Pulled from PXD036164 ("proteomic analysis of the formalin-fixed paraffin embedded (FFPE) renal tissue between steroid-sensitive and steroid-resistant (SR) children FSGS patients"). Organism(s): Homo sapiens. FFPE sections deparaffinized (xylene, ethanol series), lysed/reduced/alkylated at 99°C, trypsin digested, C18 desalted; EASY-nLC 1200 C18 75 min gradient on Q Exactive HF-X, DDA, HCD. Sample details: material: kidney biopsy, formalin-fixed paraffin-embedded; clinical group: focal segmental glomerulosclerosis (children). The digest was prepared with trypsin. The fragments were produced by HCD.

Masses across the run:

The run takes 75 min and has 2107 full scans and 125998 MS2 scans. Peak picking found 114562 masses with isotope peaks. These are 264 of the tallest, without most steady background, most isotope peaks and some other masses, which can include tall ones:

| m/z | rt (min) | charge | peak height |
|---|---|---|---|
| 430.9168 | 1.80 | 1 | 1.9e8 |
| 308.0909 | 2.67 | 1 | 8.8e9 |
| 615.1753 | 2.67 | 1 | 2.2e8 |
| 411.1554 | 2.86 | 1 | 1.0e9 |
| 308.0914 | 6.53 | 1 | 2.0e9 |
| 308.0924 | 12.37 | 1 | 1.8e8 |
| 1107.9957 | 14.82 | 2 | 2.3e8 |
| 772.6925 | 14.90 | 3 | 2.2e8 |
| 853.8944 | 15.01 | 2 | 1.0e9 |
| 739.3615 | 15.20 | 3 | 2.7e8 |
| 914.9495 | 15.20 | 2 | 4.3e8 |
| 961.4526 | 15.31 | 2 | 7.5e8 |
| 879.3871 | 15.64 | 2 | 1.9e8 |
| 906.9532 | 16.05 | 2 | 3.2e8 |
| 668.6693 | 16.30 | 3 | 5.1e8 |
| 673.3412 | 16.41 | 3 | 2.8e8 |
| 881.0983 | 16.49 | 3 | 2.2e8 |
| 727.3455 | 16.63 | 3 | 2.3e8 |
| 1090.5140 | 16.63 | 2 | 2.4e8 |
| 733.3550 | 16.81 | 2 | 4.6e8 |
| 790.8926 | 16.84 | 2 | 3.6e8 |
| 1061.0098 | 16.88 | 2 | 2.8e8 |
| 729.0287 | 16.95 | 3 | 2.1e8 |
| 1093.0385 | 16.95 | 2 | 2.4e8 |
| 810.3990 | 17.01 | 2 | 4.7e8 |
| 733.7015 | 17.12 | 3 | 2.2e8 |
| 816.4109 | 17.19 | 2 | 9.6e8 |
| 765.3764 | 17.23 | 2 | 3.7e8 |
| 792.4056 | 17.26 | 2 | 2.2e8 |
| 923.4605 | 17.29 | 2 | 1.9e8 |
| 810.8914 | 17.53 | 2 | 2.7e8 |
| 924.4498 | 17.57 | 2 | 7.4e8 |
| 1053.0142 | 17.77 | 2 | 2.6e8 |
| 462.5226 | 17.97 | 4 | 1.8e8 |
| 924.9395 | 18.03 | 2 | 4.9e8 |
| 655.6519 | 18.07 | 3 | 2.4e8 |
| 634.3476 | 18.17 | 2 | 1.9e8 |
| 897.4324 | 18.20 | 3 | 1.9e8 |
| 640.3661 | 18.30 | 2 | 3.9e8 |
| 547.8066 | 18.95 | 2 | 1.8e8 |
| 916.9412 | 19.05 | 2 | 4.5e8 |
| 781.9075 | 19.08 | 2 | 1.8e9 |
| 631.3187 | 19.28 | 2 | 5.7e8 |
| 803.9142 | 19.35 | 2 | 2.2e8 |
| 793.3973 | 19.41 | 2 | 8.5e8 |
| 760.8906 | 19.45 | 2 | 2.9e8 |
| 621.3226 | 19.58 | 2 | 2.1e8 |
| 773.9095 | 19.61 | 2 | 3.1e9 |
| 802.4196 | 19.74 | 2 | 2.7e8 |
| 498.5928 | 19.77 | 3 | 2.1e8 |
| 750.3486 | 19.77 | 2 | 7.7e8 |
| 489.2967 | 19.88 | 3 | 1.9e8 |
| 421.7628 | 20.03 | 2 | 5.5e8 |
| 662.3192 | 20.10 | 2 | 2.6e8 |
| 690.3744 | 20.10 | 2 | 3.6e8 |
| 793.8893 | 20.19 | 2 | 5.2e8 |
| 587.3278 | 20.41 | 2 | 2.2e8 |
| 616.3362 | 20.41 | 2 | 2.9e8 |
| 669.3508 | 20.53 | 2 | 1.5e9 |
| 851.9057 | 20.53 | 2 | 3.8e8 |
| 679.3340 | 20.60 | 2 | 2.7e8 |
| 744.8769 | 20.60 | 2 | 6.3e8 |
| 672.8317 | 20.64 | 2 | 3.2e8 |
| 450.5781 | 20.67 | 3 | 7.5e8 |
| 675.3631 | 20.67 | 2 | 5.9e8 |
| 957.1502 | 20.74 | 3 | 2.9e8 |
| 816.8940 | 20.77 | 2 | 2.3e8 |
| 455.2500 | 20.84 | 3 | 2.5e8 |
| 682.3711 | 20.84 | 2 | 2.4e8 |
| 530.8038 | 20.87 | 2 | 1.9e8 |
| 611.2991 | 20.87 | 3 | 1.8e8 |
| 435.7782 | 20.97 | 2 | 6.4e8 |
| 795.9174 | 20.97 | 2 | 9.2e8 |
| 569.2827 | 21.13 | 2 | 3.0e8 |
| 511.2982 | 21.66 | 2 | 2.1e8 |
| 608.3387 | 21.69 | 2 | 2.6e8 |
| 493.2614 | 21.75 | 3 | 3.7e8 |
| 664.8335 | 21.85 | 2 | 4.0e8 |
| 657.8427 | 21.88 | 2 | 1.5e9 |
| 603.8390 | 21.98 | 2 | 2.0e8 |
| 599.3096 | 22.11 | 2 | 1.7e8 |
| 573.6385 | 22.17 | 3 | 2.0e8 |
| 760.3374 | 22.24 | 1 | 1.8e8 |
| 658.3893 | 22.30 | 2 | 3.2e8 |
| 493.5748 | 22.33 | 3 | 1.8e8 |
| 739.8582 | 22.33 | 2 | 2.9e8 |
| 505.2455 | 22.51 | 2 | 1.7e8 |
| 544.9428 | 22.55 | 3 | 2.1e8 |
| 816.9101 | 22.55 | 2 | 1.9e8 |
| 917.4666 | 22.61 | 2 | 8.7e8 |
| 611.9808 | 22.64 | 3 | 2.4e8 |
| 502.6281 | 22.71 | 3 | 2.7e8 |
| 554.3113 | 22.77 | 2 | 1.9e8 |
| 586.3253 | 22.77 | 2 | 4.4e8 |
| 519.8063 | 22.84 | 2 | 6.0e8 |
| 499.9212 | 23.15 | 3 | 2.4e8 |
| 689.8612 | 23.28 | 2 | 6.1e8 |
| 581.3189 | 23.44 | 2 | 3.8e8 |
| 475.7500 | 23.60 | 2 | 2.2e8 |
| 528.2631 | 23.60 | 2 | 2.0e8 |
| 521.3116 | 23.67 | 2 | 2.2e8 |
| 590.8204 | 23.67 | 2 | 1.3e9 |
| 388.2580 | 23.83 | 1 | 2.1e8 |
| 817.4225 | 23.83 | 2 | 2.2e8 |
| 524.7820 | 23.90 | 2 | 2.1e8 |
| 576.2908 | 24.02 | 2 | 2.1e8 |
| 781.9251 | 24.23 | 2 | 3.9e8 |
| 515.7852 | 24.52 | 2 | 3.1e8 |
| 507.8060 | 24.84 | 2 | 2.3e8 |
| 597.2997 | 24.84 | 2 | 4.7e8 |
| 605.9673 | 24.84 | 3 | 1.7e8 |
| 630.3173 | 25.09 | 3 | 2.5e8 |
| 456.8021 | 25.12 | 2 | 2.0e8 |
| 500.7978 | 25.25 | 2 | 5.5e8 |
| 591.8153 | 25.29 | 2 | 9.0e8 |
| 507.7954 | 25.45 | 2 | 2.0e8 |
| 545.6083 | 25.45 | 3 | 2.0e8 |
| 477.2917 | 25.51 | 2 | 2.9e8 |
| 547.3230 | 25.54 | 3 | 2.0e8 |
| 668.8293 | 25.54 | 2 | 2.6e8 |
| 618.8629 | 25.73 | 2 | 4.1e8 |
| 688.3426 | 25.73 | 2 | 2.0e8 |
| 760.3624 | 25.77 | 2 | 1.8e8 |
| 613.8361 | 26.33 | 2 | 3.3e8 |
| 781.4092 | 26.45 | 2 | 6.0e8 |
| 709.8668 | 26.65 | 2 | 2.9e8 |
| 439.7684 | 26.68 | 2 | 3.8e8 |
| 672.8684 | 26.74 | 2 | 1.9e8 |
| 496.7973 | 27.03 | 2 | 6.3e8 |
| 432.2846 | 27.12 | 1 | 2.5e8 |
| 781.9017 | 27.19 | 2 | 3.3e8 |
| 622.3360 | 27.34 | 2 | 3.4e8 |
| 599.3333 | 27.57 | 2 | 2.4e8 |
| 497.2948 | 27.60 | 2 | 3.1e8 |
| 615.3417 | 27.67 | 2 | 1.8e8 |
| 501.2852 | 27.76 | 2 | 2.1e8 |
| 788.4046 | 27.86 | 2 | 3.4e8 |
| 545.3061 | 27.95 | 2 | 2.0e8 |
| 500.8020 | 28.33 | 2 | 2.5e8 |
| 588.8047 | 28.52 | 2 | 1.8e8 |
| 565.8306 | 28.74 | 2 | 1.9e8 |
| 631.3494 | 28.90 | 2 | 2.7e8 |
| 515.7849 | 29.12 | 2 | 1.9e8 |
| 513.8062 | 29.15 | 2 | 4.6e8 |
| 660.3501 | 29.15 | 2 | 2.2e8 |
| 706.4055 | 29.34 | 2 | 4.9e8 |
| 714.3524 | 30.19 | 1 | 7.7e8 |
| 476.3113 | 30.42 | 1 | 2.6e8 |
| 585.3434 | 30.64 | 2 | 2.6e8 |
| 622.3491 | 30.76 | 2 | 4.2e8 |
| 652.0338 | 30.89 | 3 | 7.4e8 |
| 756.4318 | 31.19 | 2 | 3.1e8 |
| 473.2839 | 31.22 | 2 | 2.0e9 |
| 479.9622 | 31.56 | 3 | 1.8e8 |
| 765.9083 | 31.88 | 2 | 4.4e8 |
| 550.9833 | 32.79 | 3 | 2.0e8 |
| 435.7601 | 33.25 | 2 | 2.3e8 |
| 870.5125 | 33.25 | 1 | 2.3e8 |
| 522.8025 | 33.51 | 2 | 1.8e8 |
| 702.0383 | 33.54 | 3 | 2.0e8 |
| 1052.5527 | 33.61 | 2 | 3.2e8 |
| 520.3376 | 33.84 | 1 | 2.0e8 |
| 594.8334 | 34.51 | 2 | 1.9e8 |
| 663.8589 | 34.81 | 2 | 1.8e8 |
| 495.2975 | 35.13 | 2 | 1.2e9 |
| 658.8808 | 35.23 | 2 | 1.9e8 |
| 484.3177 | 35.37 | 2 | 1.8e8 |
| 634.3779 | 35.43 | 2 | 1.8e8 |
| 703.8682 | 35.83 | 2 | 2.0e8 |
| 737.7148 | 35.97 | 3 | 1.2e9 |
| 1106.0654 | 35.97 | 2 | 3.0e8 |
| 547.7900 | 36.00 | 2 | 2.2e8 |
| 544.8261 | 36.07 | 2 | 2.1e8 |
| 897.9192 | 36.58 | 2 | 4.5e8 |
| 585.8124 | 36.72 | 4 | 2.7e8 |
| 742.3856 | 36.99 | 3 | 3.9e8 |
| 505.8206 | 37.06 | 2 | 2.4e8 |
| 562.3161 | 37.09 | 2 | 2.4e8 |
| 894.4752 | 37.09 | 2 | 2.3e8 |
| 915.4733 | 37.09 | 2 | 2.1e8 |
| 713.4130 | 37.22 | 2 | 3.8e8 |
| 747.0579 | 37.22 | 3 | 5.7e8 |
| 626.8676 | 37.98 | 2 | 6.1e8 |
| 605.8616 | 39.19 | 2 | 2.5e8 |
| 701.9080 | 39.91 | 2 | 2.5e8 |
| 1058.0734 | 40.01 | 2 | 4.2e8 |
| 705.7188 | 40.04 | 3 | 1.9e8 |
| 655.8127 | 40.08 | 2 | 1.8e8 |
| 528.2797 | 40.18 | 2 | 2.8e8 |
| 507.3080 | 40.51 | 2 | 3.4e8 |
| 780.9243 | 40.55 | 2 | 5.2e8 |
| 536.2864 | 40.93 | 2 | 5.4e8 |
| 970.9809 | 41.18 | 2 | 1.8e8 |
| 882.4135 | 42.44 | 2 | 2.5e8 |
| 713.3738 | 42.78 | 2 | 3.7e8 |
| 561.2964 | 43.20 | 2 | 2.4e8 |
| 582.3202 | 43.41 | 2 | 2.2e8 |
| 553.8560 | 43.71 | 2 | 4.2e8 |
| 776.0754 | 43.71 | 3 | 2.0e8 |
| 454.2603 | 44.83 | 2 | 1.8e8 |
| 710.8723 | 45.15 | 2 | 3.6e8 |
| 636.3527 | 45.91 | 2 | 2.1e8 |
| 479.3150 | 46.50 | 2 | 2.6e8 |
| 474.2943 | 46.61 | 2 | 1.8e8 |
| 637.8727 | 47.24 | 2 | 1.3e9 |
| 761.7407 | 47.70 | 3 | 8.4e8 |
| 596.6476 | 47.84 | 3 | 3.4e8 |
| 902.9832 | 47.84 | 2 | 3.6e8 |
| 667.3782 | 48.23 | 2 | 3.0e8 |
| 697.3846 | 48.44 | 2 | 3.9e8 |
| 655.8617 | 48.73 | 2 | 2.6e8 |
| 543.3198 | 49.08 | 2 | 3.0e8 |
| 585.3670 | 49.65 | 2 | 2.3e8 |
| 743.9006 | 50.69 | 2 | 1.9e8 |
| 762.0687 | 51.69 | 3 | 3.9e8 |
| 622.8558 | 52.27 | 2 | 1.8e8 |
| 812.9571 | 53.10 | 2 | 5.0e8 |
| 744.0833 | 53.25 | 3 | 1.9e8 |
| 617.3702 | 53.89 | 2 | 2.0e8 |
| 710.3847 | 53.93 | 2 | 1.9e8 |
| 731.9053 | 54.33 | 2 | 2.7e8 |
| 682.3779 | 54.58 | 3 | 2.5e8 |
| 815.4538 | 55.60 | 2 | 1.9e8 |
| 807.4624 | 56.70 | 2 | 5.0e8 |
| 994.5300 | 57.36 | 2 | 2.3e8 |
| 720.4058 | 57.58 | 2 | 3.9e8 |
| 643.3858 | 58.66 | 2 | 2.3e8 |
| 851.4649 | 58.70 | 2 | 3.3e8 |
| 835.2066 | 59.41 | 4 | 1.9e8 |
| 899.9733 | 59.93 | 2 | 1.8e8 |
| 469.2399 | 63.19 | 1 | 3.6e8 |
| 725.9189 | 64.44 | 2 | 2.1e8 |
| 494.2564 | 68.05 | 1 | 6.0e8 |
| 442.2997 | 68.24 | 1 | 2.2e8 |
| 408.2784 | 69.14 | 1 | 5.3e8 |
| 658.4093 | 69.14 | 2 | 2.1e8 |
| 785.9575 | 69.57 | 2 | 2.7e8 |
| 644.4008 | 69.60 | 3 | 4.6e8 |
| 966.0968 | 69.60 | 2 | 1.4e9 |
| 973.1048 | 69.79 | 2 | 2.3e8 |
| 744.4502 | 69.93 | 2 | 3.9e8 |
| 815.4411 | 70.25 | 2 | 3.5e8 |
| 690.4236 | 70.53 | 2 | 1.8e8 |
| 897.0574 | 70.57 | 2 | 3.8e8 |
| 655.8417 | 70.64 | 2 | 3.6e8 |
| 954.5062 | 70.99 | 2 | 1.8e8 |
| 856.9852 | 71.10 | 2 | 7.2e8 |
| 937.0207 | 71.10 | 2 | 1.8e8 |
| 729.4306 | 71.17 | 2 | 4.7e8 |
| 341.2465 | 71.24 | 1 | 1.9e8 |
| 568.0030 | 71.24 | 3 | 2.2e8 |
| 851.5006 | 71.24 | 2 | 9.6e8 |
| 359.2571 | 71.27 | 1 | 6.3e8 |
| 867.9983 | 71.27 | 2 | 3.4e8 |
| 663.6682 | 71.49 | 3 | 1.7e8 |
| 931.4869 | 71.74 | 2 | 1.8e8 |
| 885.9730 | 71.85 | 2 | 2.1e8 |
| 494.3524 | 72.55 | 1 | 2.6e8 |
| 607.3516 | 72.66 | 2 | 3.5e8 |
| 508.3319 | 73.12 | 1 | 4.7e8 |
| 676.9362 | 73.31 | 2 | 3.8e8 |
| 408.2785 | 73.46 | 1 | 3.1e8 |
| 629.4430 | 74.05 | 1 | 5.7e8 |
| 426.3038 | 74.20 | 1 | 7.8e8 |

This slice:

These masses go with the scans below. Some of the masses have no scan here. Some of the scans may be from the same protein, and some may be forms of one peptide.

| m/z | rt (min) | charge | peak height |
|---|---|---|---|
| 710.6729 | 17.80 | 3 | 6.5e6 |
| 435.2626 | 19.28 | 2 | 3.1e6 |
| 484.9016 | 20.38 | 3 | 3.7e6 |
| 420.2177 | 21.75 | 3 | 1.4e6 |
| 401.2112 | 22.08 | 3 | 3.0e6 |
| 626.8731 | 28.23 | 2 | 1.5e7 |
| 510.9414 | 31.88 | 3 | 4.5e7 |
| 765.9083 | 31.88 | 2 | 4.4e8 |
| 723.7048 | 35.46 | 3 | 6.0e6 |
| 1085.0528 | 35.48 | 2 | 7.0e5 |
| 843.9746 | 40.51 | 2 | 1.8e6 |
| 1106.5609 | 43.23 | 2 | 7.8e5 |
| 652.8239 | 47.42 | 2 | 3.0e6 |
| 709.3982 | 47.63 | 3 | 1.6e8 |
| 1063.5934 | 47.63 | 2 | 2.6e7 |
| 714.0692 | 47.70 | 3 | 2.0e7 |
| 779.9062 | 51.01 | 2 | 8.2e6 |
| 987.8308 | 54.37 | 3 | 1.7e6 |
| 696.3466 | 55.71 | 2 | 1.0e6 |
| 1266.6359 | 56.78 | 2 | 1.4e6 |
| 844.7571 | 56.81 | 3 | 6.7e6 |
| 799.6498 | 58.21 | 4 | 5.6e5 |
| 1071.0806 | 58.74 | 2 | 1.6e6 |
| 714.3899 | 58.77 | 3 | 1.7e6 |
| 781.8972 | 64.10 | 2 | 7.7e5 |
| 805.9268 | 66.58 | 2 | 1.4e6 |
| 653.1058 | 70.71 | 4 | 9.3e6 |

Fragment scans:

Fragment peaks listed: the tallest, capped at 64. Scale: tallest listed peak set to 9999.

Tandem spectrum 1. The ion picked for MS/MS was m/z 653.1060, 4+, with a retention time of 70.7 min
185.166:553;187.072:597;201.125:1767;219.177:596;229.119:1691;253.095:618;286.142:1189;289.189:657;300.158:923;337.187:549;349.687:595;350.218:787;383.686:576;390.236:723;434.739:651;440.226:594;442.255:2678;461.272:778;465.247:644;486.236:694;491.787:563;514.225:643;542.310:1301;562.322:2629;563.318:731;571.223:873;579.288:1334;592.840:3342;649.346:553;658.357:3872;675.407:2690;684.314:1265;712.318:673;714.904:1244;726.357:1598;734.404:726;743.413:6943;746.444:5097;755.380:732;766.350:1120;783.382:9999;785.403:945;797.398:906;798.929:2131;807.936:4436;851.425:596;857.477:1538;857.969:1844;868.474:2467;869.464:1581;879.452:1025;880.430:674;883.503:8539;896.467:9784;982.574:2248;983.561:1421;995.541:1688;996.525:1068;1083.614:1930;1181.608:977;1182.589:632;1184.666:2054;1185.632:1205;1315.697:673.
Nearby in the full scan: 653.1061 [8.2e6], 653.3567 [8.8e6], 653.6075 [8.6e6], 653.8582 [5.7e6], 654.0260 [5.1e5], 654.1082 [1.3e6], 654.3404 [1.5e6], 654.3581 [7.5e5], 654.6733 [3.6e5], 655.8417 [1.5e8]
Peptide: unidentified

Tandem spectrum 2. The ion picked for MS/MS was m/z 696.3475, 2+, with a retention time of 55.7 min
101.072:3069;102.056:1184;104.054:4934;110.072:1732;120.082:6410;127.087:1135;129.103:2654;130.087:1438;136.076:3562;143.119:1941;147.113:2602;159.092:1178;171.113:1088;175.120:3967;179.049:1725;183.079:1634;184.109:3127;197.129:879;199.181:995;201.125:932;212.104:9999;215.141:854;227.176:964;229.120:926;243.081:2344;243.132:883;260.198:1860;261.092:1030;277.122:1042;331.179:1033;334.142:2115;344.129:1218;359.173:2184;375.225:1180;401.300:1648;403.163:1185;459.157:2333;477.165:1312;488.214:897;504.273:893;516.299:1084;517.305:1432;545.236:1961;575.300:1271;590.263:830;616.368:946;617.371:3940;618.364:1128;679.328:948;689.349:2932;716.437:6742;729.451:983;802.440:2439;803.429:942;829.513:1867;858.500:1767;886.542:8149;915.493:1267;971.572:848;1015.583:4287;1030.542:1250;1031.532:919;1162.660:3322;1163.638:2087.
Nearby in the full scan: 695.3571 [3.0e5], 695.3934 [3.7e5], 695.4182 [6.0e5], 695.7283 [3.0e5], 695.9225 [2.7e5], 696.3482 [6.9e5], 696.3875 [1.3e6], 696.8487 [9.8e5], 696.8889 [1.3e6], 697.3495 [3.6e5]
Peptide: [Acetyl]-SMTDLLNAEDIK - 99%
Peak labels:
102.06	a1
104.05	imm M
129.10	y1-H2O
130.09	y1-NH3
147.11	y1
243.08	b2-H2O
260.20	y2
261.09	b2
334.14	a3
344.13	b3-H2O
375.23	y3
459.16	b4-H2O
477.17	b4
504.27	y4
575.30	y5
689.35	y6
802.44	y7
1030.54	y9

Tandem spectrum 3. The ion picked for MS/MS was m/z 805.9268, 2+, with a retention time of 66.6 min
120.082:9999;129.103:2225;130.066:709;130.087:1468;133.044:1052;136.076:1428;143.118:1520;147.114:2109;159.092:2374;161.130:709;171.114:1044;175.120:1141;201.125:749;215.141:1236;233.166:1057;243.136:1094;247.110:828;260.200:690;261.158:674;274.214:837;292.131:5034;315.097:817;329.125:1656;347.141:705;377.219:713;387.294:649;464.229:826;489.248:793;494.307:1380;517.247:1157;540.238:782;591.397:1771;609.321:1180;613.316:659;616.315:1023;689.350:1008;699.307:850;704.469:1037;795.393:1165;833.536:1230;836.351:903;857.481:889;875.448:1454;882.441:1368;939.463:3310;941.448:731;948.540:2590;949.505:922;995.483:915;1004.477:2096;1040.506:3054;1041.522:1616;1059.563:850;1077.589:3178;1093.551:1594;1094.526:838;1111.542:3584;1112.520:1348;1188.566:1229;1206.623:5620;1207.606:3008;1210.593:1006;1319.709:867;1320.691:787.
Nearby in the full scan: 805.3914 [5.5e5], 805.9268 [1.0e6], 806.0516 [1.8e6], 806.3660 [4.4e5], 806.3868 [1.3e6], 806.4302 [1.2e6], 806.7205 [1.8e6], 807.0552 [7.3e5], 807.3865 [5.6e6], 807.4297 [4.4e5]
Peptide: none found

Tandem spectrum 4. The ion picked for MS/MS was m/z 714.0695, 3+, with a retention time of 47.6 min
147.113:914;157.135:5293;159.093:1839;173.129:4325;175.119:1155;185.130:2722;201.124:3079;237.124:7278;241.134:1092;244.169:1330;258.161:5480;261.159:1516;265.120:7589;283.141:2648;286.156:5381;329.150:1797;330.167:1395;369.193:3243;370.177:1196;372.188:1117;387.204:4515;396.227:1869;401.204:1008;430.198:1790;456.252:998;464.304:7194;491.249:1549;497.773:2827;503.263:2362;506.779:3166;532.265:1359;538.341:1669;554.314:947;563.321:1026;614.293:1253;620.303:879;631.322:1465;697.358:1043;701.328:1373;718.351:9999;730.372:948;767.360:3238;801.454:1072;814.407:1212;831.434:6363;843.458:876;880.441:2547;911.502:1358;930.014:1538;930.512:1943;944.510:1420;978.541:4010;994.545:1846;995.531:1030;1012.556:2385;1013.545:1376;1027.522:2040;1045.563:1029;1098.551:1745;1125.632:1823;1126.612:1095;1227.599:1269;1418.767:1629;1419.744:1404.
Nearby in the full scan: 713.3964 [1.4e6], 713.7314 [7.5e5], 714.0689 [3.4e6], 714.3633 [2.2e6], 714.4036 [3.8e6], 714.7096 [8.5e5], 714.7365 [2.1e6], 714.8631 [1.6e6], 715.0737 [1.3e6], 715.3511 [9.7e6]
Peptide: ALPGQLK[Methyl]PFETLLSQNQGGK - 65% / ALPGQLKPFE[Methyl]TLLSQNQGGK - 25%
Same sequence; the site is what is uncertain.
Peak labels (first sequence):
147.11	y1
157.14	a2
185.13	b2
261.16	y3
283.14	internal PGQ
372.19	y4-NH3
396.23	internal LPGQ
491.25	internal FETL
503.26	y5
538.34	internal PGQLK[Methyl]
563.32	b6-NH3
614.29	y6-NH3
631.32	y6
701.33	y7-NH3
718.35	y7
814.41	y8-NH3
831.43	y8
930.01	y17++
930.51	y17++ iso1
944.51	y9
978.54	y18++
1045.56	y10

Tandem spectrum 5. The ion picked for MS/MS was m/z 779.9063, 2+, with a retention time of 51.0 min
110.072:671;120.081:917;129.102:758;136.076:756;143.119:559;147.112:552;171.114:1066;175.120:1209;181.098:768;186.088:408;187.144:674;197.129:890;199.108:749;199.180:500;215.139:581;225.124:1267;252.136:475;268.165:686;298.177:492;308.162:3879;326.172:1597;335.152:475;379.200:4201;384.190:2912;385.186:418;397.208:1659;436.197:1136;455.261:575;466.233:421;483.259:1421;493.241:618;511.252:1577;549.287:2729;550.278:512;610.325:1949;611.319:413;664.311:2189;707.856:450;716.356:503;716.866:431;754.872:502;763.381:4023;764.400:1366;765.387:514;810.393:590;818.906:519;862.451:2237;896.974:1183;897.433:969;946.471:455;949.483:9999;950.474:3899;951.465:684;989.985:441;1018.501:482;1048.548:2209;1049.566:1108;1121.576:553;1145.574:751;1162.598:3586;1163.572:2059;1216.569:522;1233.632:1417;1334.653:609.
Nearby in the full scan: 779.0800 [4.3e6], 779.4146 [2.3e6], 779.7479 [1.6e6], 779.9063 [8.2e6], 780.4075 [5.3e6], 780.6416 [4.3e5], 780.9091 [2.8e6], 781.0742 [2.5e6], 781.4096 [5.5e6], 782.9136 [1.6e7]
Peptide: [Formyl]-VPTANVSVVDLTC[Carbamidomethyl]R - 90%
Peak labels:
171.11	internal PT-CO
175.12	y1
181.10	internal PT-H2O
186.09	internal AN
187.14	internal LT-CO
197.13	a2
199.11	internal PT
215.14	internal LT
225.12	b2
298.18	a3
308.16	b3-H2O
326.17	b3
335.15	y2
379.20	b4-H2O
384.19	internal PTAN
397.21	b4
436.20	y3
466.23	y8-H2O++
483.26	a5
493.24	b5-H2O
511.25	b5
549.29	y4
610.33	b6
664.31	y5
707.86	y13-NH3++
763.38	y6
862.45	y7
949.48	y8
1048.55	y9
1145.57	y10-NH3
1162.60	y10
1233.63	y11

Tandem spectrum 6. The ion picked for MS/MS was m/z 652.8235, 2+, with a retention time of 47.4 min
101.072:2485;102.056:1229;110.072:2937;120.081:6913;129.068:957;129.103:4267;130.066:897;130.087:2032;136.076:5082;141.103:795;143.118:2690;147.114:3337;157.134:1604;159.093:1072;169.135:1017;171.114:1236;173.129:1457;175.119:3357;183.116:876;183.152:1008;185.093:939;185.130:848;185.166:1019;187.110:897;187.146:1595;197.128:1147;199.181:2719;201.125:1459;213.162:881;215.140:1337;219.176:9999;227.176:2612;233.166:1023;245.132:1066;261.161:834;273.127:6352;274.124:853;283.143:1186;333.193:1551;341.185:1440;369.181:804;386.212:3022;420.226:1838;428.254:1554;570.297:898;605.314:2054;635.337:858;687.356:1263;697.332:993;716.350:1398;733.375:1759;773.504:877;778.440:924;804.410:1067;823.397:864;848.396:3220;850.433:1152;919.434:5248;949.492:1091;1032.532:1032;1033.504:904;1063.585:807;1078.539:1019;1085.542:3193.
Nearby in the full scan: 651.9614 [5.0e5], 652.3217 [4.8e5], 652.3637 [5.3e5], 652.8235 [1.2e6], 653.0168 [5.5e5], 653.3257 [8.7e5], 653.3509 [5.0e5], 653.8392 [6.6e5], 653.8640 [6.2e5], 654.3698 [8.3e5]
Peptide: [Formyl]-MLLADQGQSWK - 85%
Peak labels:
101.07	imm Q
129.10	y1-H2O
130.09	y1-NH3
147.11	y1
159.09	imm W
245.13	a2
273.13	b2
333.19	y2
386.21	b3
420.23	y3
605.31	y5
716.35	y6-NH3
733.38	y6
848.40	y7
919.43	y8
1032.53	y9

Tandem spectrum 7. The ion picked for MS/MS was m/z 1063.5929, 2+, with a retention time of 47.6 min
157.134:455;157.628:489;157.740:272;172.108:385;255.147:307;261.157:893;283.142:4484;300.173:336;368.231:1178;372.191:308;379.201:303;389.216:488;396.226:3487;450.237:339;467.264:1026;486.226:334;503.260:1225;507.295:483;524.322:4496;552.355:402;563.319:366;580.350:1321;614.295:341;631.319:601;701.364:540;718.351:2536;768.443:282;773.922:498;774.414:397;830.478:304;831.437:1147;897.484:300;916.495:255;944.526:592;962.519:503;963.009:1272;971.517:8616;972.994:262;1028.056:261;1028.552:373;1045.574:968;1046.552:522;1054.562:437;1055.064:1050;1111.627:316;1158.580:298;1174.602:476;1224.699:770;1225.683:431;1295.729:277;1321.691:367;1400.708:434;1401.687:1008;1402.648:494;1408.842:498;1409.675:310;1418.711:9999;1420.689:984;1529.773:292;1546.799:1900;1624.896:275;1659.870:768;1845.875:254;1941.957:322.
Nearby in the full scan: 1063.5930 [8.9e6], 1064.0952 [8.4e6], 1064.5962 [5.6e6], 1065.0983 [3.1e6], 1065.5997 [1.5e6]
Peptide: ALPGQLKPFETLLSQNQGGK - 99%
Peak labels:
157.13	a2
261.16	y3
283.14	internal PGQ
372.19	y4-NH3
389.22	y4
396.23	internal LPGQ
450.24	b5-NH3
467.26	b5
486.23	y5-NH3
503.26	y5
524.32	internal PGQLK
552.36	a6
563.32	b6-NH3
580.35	b6
614.30	y6-NH3
631.32	y6
701.36	y13-NH3++
718.35	y7
773.92	y14++
831.44	y8
944.53	y9
962.52	y18-H2O++
963.01	y18-NH3++
971.52	y18++
1028.06	y19++
1028.55	y10-NH3
1045.57	y10
1054.56	prec-H2O++
1055.06	prec-NH3++
1174.60	y11
1295.73	b12
1321.69	y12
1400.71	y13-H2O
1401.69	y13-NH3
1408.84	b13
1418.71	y13
1529.77	y14-NH3
1546.80	y14

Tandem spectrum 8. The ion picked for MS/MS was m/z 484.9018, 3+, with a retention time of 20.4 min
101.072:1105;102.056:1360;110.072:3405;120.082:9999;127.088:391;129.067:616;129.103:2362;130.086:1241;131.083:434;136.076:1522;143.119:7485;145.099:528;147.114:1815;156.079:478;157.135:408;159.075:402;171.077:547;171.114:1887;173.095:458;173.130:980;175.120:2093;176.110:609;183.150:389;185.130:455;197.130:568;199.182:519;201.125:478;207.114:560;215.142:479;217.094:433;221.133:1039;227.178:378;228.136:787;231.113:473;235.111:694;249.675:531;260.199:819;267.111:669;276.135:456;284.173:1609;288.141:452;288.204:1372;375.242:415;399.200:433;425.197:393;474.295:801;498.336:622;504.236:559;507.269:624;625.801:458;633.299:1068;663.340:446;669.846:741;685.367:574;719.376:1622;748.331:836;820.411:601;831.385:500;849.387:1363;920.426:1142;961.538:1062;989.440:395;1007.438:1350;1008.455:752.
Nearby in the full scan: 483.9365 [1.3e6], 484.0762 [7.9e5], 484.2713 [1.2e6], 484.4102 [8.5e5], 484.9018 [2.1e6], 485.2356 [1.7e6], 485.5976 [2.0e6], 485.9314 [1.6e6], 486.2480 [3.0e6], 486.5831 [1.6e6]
Peptide: AVGAFSATDSFDHK - 99%
Peak labels:
101.07	internal GA-CO
110.07	imm H
120.08	imm F
129.07	internal GA
129.10	y1-H2O
130.09	y1-NH3
143.12	a2
147.11	y1
171.11	b2
228.14	b3
276.14	internal GAF
284.17	y2
399.20	y3
425.20	y7++
504.24	y9++
633.30	y5
748.33	y6
849.39	y7
920.43	y8
989.44	y9-H2O
1007.44	y9

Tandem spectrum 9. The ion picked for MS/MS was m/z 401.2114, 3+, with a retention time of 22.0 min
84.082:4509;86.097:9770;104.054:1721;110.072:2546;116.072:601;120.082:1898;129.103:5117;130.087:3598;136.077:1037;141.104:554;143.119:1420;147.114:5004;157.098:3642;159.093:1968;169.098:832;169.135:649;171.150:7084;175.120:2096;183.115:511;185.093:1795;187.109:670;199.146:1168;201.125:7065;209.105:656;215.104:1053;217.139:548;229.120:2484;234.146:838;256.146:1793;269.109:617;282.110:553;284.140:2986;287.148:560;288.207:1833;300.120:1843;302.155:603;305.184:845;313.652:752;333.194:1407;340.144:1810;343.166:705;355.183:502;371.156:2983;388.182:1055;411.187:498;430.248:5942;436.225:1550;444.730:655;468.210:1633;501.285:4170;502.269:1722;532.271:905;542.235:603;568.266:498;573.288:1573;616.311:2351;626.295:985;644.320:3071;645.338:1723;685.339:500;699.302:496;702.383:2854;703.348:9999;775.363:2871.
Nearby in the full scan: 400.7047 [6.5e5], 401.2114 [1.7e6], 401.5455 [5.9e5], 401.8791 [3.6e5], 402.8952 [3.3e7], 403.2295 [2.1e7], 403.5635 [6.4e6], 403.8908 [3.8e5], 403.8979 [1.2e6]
Peptide: VVDLMAHMASK - 99%
Peak labels:
84.08	imm K-NH3
86.10	imm L/I
104.05	imm M
110.07	imm H
129.10	y1-H2O
130.09	y1-NH3
147.11	y1
171.15	a2
199.15	b2
234.15	y2
287.15	y5++
305.18	y3
313.65	y6-H2O++
340.14	internal MAH
388.18	y7++
411.19	internal AHMA
436.23	y4
444.73	y8++
573.29	y5
644.32	y6
775.36	y7

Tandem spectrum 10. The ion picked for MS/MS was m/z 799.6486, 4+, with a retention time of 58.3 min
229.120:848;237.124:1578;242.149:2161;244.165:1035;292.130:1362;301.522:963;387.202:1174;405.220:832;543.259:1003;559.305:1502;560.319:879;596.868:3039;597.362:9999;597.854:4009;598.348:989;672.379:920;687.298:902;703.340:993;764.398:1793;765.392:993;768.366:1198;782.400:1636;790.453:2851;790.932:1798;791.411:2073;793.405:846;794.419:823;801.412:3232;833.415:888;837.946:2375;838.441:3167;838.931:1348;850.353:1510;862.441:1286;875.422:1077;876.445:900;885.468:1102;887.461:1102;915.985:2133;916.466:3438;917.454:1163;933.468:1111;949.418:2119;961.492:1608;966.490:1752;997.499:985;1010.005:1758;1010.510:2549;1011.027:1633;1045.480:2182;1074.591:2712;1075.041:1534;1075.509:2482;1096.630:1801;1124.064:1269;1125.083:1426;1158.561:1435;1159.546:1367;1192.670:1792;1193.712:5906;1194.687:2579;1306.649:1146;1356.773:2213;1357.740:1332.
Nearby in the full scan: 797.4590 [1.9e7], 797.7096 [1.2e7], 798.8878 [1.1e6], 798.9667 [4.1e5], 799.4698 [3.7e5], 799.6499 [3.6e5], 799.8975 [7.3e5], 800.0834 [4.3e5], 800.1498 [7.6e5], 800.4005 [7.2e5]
Peptide: WGDAGAEYVVESTGVFTTME[Methyl]K[Methyl]AGAHLQGGAK - 35%
Peak labels:
764.40	y15++
837.95	y16++
838.44	y9
850.35	b8
887.46	y17++
915.99	y18++
949.42	b9
966.49	y19++
1010.01	y20++
1010.51	y20++ iso1
1124.06	y22++

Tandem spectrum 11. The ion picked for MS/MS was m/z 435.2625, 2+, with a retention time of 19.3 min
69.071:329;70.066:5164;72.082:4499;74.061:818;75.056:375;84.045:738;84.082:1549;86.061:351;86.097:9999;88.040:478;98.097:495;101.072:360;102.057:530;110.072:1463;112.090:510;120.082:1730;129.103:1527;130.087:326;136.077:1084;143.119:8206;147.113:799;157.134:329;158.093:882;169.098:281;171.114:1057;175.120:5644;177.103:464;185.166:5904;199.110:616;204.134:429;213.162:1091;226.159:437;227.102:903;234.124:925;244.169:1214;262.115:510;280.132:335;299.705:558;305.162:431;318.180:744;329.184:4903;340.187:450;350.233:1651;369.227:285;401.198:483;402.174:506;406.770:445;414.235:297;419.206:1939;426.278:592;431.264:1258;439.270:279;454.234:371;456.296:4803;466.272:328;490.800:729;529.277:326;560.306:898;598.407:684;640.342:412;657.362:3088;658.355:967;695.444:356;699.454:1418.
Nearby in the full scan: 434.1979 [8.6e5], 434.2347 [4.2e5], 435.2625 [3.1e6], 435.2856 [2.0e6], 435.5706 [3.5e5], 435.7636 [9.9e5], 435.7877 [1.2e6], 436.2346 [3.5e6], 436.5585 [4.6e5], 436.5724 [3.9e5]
Peptide: VIPELNGK - 99%
Peak labels:
70.07	imm P
72.08	imm V
84.05	imm E-H2O
84.08	imm K-NH3
86.10	imm L/I
102.06	imm E
129.10	y1-H2O
130.09	y1-NH3
147.11	y1
185.17	a2
199.11	internal PE-CO
204.13	y2
213.16	b2
227.10	internal PE
318.18	y3
329.18	y6++
340.19	internal IPE
414.24	y4-NH3
431.26	y4
454.23	internal PELN
560.31	y5
640.34	y6-NH3
657.36	y6

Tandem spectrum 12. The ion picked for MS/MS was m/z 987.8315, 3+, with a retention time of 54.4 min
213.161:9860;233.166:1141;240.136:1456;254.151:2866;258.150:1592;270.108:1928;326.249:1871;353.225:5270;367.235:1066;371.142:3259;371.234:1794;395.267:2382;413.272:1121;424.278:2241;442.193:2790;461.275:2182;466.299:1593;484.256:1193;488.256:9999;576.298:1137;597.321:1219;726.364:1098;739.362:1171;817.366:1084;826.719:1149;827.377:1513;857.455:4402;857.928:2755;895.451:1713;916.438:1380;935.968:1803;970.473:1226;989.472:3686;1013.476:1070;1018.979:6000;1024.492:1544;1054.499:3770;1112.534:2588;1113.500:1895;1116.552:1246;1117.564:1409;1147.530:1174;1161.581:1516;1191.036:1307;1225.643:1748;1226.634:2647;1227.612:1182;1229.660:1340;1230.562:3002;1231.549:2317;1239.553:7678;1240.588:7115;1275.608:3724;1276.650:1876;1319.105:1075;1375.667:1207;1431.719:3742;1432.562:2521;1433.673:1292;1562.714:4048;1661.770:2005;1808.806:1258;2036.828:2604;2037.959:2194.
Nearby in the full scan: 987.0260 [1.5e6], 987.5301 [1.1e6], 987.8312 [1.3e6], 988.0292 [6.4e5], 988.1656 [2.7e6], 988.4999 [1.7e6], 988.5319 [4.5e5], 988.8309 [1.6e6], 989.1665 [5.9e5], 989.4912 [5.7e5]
Peptide: VIISAPSADAPMFVMGVNHEK[Formyl]YDNSLK - 90%
Peak labels:
213.16	b2
326.25	b3
395.27	b4-H2O
413.27	b4
442.19	internal PSADA
461.28	y4
466.30	b5-H2O
576.30	y5
739.36	y6
895.45	y7
970.47	y16++
1018.98	y17++
1024.49	y8
1054.50	y18++
1147.53	y20++
1191.04	y21++
1230.56	y22-H2O++
1239.55	y22++
1275.61	y10
1431.72	y26++
1562.71	y13
1661.77	y14

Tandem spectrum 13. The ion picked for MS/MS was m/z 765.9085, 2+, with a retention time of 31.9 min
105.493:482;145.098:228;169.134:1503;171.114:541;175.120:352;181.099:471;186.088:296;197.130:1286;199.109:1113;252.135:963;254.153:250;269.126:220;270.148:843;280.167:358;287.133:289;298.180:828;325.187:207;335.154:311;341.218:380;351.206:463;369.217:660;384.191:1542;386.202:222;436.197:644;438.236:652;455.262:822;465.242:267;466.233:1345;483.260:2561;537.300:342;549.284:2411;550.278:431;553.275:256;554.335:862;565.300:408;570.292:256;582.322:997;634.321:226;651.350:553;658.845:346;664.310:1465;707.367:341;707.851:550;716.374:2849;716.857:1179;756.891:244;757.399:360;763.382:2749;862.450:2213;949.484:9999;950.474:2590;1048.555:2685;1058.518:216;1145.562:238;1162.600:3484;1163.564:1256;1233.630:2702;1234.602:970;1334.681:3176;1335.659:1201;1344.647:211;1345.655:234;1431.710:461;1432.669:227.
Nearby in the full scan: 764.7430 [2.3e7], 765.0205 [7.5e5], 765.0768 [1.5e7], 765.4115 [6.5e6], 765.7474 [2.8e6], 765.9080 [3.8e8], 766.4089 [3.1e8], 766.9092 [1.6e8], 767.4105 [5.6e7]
Relative to scan 5, the neutral mass is about 28.00 Da lighter. Shared peaks include scan 5's y4, y5, y6, y7, y8, y9, y10 and y11. Shifted by that mass: that scan's b2 to 197.13, b3 to 298.18, b4 to 369.22, b5 to 483.26, b6 to 582.32.
Peptide: VPTANVSVVDLTC[Carbamidomethyl]R - 99%
Peak labels:
169.13	a2
171.11	internal PT-CO
175.12	y1
181.10	internal PT-H2O
186.09	internal AN
197.13	b2
199.11	internal PT
252.14	internal PTA-H2O
270.15	internal PTA
280.17	b3-H2O
298.18	b3
335.15	y2
341.22	a4
351.21	b4-H2O
369.22	b4
384.19	internal PTAN
436.20	y3
455.26	a5
465.24	b5-H2O
466.23	b5-NH3
483.26	b5
549.28	y4
554.34	a6
565.30	b6-NH3
570.29	internal PTANVS
582.32	b6
651.35	b7-H2O
658.85	y12-H2O++
664.31	y5
707.37	y13-H2O++
707.85	y13-NH3++
716.37	y13++
756.89	prec-H2O++
757.40	prec-NH3++
763.38	y6
862.45	y7
949.48	y8
1048.56	y9
1145.56	y10-NH3
1162.60	y10
1233.63	y11
1334.68	y12
1431.71	y13

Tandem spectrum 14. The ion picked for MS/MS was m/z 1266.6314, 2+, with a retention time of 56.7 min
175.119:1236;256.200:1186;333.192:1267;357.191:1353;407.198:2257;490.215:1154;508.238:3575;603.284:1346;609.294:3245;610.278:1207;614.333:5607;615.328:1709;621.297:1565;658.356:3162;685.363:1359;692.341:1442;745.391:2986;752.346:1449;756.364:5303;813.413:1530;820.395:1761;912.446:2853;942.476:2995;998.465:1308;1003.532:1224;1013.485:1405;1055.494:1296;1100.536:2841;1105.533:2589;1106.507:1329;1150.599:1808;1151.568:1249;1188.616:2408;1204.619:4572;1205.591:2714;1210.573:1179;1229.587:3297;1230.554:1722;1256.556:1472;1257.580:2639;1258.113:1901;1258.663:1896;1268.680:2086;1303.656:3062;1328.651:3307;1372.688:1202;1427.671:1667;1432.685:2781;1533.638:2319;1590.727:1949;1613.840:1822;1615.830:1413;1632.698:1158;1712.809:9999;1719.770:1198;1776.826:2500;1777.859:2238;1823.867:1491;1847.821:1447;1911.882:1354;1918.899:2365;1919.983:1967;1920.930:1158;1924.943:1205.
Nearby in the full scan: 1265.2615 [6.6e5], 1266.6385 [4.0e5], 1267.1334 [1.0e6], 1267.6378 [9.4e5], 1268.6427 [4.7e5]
Peptide: IK[Methyl]WGDAGAEYVVESTGVFTTMEK - 85%
Peak labels:
256.20	b2
407.20	y3
508.24	y4
609.29	y5
614.33	b5
685.36	b6
756.36	y6
813.41	b8
912.45	y8
942.48	b9
1013.49	y9
1100.54	y10
1105.53	b10
1204.62	b11
1229.59	y11
1258.11	prec-NH3++
1303.66	b12
1328.65	y12
1432.69	b13
1918.90	y18

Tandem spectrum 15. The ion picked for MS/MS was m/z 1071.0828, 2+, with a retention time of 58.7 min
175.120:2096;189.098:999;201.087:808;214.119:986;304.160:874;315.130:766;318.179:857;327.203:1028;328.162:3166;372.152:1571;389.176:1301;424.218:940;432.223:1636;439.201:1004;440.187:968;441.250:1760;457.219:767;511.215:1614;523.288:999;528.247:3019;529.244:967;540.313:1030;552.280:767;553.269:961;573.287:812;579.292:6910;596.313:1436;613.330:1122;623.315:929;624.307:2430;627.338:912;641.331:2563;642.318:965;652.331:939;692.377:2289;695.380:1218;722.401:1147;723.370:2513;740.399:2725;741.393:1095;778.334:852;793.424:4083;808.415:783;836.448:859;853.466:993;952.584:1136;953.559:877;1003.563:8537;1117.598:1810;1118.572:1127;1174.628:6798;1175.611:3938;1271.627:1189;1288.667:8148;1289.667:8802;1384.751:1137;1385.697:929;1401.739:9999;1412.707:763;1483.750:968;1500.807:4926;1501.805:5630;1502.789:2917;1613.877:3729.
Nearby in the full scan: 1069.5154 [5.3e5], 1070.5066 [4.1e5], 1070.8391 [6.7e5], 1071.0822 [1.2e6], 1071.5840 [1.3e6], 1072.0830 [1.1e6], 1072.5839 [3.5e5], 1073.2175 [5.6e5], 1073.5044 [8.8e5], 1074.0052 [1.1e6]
Peptide: AENGK[Formyl]LVINGNPITIFQER - 90%
Peak labels:
175.12	y1
201.09	b2
214.12	internal GK[Formyl]
304.16	y2
315.13	b3
327.20	internal GK[Formyl]L
328.16	internal NGK[Formyl]
372.15	b4
432.22	y3
441.25	internal NGK[Formyl]L
511.22	b5-NH3
528.25	b5
579.29	y4
613.33	a6
623.32	b6-H2O
624.31	b6-NH3
641.33	b6
692.38	y5
723.37	b7-NH3
740.40	b7
793.42	y6
836.45	b8-NH3
853.47	b8
1003.56	y8
1117.60	y9
1174.63	y10
1271.63	y11-NH3
1288.67	y11
1289.67	y11 iso1
1401.74	y12
1500.81	y13
1501.81	y13 iso1
1613.88	y14

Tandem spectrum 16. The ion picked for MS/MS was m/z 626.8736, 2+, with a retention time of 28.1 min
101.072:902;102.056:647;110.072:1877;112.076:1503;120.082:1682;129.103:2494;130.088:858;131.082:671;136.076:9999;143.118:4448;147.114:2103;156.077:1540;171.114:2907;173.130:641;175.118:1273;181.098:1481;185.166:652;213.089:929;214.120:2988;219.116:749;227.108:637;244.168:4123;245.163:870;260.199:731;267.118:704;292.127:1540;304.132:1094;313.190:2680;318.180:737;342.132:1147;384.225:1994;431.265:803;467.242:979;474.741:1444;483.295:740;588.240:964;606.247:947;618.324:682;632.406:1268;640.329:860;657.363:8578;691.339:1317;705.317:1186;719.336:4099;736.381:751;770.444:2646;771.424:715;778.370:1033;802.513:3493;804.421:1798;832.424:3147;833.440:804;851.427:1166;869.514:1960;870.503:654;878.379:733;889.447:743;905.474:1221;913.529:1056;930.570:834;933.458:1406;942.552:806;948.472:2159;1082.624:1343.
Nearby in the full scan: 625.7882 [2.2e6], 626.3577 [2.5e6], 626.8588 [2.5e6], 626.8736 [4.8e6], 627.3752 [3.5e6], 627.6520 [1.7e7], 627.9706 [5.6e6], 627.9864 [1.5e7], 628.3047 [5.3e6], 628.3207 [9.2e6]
Compared with scan 11, this peptide measures about 383.22 Da heavier. Shared peaks include scan 11's y1, y3, y4 and y6.
Peptide: AVGK[Formyl]VIPELNGK - 90%
Peak labels:
102.06	imm E
129.10	y1-H2O
130.09	y1-NH3
143.12	a2
147.11	y1
171.11	b2
313.19	internal VGK[Formyl]
318.18	y3
384.23	b4
431.27	y4
483.30	b5
640.33	y6-NH3
657.36	y6
770.44	y7
869.51	y8
1082.62	y10

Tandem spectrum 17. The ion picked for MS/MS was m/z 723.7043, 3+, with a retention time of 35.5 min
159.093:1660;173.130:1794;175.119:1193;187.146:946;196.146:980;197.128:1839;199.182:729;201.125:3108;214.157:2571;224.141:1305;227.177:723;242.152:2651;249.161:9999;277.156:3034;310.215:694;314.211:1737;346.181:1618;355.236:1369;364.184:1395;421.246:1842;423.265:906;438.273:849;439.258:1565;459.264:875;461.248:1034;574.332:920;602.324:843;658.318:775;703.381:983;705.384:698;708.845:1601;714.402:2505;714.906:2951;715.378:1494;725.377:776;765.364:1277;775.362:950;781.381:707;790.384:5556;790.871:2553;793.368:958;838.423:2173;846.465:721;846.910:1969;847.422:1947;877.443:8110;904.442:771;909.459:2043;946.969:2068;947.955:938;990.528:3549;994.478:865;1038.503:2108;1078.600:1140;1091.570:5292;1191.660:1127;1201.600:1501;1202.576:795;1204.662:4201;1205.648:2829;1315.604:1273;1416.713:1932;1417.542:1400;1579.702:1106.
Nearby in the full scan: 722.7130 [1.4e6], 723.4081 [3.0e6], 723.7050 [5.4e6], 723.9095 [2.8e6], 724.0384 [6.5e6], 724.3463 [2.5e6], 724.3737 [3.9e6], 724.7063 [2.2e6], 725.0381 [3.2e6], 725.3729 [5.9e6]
Peptide: none found

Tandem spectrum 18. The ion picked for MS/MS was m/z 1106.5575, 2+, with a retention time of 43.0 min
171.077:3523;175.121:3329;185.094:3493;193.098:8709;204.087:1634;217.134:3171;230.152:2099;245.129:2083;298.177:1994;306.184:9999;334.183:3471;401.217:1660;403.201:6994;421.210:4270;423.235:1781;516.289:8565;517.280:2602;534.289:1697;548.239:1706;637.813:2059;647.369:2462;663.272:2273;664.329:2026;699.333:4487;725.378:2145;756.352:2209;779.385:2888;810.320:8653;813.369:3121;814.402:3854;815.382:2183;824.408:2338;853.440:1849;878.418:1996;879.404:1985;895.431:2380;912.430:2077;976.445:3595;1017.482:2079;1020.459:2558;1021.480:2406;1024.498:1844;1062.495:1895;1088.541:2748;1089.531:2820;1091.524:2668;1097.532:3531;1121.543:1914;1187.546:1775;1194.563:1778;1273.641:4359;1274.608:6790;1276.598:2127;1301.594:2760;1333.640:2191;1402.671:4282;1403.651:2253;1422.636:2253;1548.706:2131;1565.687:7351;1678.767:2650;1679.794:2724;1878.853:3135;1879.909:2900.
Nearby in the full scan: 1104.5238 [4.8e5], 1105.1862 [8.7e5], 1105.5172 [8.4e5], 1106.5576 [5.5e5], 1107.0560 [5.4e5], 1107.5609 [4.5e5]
Peptide: [Carbamidomethyl]-YISLIYTNYEAGKDDYVK - 70%
Peak labels:
193.10	a1
306.18	a2
334.18	b2
403.20	b3-H2O
421.21	b3
516.29	b4-H2O
534.29	b4
647.37	b5
824.41	y7
878.42	y8-NH3
895.43	y8
1024.50	y9
1097.53	prec-H2O++
1187.55	y10
1301.59	y11
1402.67	y12
1548.71	y13-NH3
1565.69	y13
1678.77	y14

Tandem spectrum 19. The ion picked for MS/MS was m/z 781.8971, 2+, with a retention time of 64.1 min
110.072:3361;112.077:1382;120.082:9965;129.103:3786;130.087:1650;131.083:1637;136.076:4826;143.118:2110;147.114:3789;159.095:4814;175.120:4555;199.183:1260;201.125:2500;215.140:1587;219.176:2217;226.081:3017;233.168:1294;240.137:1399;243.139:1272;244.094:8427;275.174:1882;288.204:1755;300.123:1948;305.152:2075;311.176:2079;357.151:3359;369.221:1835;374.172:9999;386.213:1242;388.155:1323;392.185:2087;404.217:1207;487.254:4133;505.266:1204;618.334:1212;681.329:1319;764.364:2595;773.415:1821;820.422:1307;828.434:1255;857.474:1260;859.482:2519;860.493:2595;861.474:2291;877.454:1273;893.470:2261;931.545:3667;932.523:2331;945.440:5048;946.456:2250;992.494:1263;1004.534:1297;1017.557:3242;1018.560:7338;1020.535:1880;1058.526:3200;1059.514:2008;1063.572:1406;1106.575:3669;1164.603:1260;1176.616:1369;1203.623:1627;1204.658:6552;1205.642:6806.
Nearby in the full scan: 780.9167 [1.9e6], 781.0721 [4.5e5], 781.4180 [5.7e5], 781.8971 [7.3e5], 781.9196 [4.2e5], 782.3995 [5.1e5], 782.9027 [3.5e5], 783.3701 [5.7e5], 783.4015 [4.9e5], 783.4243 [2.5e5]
Peptide: [Formyl]-YISLIYTNYEAGK - 90%
Peak labels:
129.10	y1-H2O
130.09	y1-NH3
136.08	imm Y
147.11	y1
275.17	y3
305.15	b2
374.17	b3-H2O
392.19	b3
404.22	y4
487.25	b4-H2O
505.27	b4
681.33	y6
764.36	y7-H2O
945.44	y8
1058.53	y9

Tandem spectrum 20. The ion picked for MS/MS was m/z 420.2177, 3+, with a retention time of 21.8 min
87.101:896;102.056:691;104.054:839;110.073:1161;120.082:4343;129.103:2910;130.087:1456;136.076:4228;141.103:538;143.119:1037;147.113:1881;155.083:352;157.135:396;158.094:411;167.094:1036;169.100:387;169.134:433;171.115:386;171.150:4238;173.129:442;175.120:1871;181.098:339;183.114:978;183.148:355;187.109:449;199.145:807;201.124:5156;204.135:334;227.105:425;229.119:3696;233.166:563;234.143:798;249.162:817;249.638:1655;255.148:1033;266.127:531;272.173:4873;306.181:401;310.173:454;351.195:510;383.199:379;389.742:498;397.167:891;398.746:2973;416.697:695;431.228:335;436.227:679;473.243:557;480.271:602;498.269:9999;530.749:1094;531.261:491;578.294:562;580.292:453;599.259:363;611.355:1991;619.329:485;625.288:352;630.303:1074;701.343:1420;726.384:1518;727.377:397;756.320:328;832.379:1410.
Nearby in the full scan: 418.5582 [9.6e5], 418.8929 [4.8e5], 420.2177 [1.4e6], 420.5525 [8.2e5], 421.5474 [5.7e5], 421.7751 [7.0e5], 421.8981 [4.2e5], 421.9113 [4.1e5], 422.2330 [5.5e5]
Against scan 9, the neutral mass is about 57.02 Da heavier. The peaks in common include scan 9's b2, y1, y2 and y4. Shifted by that mass, divided by the ion's charge: that scan's y5 to 630.30, y6 to 701.34, y7 to 832.38, y7++ to 416.70, y8++ to 473.24.
Peptide: VVDLMAH[Carbamidomethyl]MASK - 90%
Peak labels:
104.05	imm M
110.07	imm H
129.10	y1-H2O
130.09	y1-NH3
147.11	y1
171.15	a2
199.15	b2
234.14	y2
397.17	internal MAH[Carbamidomethyl]
416.70	y7++
436.23	y4
473.24	y8++
530.75	y9++
580.29	y10++
630.30	y5
701.34	y6
832.38	y7

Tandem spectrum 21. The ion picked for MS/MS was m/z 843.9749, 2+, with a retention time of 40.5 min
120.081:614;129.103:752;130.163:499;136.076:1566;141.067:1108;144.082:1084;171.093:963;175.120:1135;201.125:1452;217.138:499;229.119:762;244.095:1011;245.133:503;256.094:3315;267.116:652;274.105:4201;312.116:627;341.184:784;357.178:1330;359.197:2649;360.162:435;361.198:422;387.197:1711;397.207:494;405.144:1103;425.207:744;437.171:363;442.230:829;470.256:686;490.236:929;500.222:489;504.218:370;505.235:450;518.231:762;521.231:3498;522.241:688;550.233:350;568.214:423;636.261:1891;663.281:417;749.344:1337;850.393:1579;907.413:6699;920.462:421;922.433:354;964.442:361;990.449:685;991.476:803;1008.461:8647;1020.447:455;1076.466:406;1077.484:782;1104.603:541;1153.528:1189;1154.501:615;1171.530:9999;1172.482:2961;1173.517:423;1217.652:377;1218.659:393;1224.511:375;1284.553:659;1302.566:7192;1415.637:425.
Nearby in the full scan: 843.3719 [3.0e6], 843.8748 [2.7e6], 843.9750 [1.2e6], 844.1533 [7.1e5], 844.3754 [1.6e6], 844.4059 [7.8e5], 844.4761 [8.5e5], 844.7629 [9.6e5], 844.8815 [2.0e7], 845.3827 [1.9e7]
Peptide: NEIIILANTTNTELK - 90%
Peak labels:
129.10	y1-H2O
244.10	b2
357.18	b3
470.26	b4
920.46	y8
1104.60	y10
1217.65	y11
1218.66	y11 iso1
Likely interfering peptide: GTDIMYTGTLDC[Carbamidomethyl]WR (2+, m/z 844.88): y1 175.12, b3 274.11, y2 361.20, b5 518.23, y3 521.23, y5 749.34, y7 907.41, y8 1008.46, y10 1302.57, y11 1415.64

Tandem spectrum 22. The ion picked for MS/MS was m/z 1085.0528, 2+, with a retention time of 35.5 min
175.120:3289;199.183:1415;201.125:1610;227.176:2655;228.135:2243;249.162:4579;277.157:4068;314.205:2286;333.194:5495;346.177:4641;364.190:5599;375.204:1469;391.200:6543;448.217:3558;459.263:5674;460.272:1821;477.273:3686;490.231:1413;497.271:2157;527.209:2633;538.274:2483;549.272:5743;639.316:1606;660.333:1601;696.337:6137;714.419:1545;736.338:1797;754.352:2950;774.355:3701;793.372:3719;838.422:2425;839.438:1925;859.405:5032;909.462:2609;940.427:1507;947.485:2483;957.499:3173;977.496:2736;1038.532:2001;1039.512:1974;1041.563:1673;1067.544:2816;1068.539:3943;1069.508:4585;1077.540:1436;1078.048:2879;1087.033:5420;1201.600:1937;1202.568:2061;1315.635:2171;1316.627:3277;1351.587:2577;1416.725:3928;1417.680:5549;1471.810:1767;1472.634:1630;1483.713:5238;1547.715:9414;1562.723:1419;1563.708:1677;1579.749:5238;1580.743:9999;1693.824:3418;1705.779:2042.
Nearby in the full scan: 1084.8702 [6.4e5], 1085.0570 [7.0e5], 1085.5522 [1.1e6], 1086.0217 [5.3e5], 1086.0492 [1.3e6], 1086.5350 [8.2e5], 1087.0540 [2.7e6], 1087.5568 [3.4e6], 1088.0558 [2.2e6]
Peptide: not identified

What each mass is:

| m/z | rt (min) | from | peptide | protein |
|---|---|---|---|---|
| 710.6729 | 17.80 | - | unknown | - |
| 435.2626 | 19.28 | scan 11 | VIPELNGK | GAPDH |
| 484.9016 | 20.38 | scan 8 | AVGAFSATDSFDHK | PVALB |
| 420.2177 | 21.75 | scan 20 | VVDLMAH[Carbamidomethyl]MASK | GAPDH |
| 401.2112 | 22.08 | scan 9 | VVDLMAHMASK | GAPDH |
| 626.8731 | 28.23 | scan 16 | AVGK[Formyl]VIPELNGK | GAPDH |
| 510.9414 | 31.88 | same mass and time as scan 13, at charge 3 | VPTANVSVVDLTC[Carbamidomethyl]R | GAPDH |
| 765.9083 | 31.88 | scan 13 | VPTANVSVVDLTC[Carbamidomethyl]R | GAPDH |
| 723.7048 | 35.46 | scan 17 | unknown | - |
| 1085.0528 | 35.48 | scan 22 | unknown | - |
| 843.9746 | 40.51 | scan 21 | NEIIILANTTNTELK | TWF1 |
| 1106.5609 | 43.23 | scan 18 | [Carbamidomethyl]-YISLIYTNYEAGKDDYVK (uncertain) | GSTP1, if the peptide is right |
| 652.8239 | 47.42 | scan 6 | [Formyl]-MLLADQGQSWK | GSTP1 |
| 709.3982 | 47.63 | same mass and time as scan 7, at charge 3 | ALPGQLKPFETLLSQNQGGK | GSTP1 |
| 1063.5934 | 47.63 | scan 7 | ALPGQLKPFETLLSQNQGGK | GSTP1 |
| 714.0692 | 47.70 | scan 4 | ALPGQLK[Methyl]PFETLLSQNQGGK (site uncertain) | GSTP1 |
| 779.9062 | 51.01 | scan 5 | [Formyl]-VPTANVSVVDLTC[Carbamidomethyl]R | GAPDH |
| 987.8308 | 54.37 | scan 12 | VIISAPSADAPMFVMGVNHEK[Formyl]YDNSLK | GAPDH |
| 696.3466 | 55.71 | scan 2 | [Acetyl]-SMTDLLNAEDIK | PVALB |
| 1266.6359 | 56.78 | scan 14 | IK[Methyl]WGDAGAEYVVESTGVFTTMEK | GAPDH |
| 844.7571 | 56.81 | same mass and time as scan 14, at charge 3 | IK[Methyl]WGDAGAEYVVESTGVFTTMEK | GAPDH |
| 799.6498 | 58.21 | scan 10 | WGDAGAEYVVESTGVFTTME[Methyl]K[Methyl]AGAHLQGGAK (only a guess) | GAPDH, if the peptide is right |
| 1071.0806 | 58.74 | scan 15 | AENGK[Formyl]LVINGNPITIFQER | GAPDH |
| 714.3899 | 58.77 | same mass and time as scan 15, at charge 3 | AENGK[Formyl]LVINGNPITIFQER | GAPDH |
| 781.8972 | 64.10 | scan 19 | [Formyl]-YISLIYTNYEAGK | GSTP1 |
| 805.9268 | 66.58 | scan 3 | unknown | - |
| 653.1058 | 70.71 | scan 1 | unknown | - |

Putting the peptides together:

- Scans 2 and 8: 2 peptides of Parvalbumin alpha (PVALB, P20472). These scans cover residues 2-13 and 15-28 of its 110 residues.
- Scans 4, 6, 7 and 19: 3 peptides of Glutathione S-transferase P (GSTP1, P09211). These scans cover residues 20-30, 104-116 and 122-141 of its 210 residues. Scan 18 may belong here too.
- Scans 5, 9, 11, 12, 13, 14, 15, 16 and 20: 7 peptides of Glyceraldehyde-3-phosphate dehydrogenase (GAPDH, P04406). These scans cover residues 62-80, 85-107, 119-145, 216-227, 235-248 and 324-334 of its 335 residues. Scan 10 may belong here too.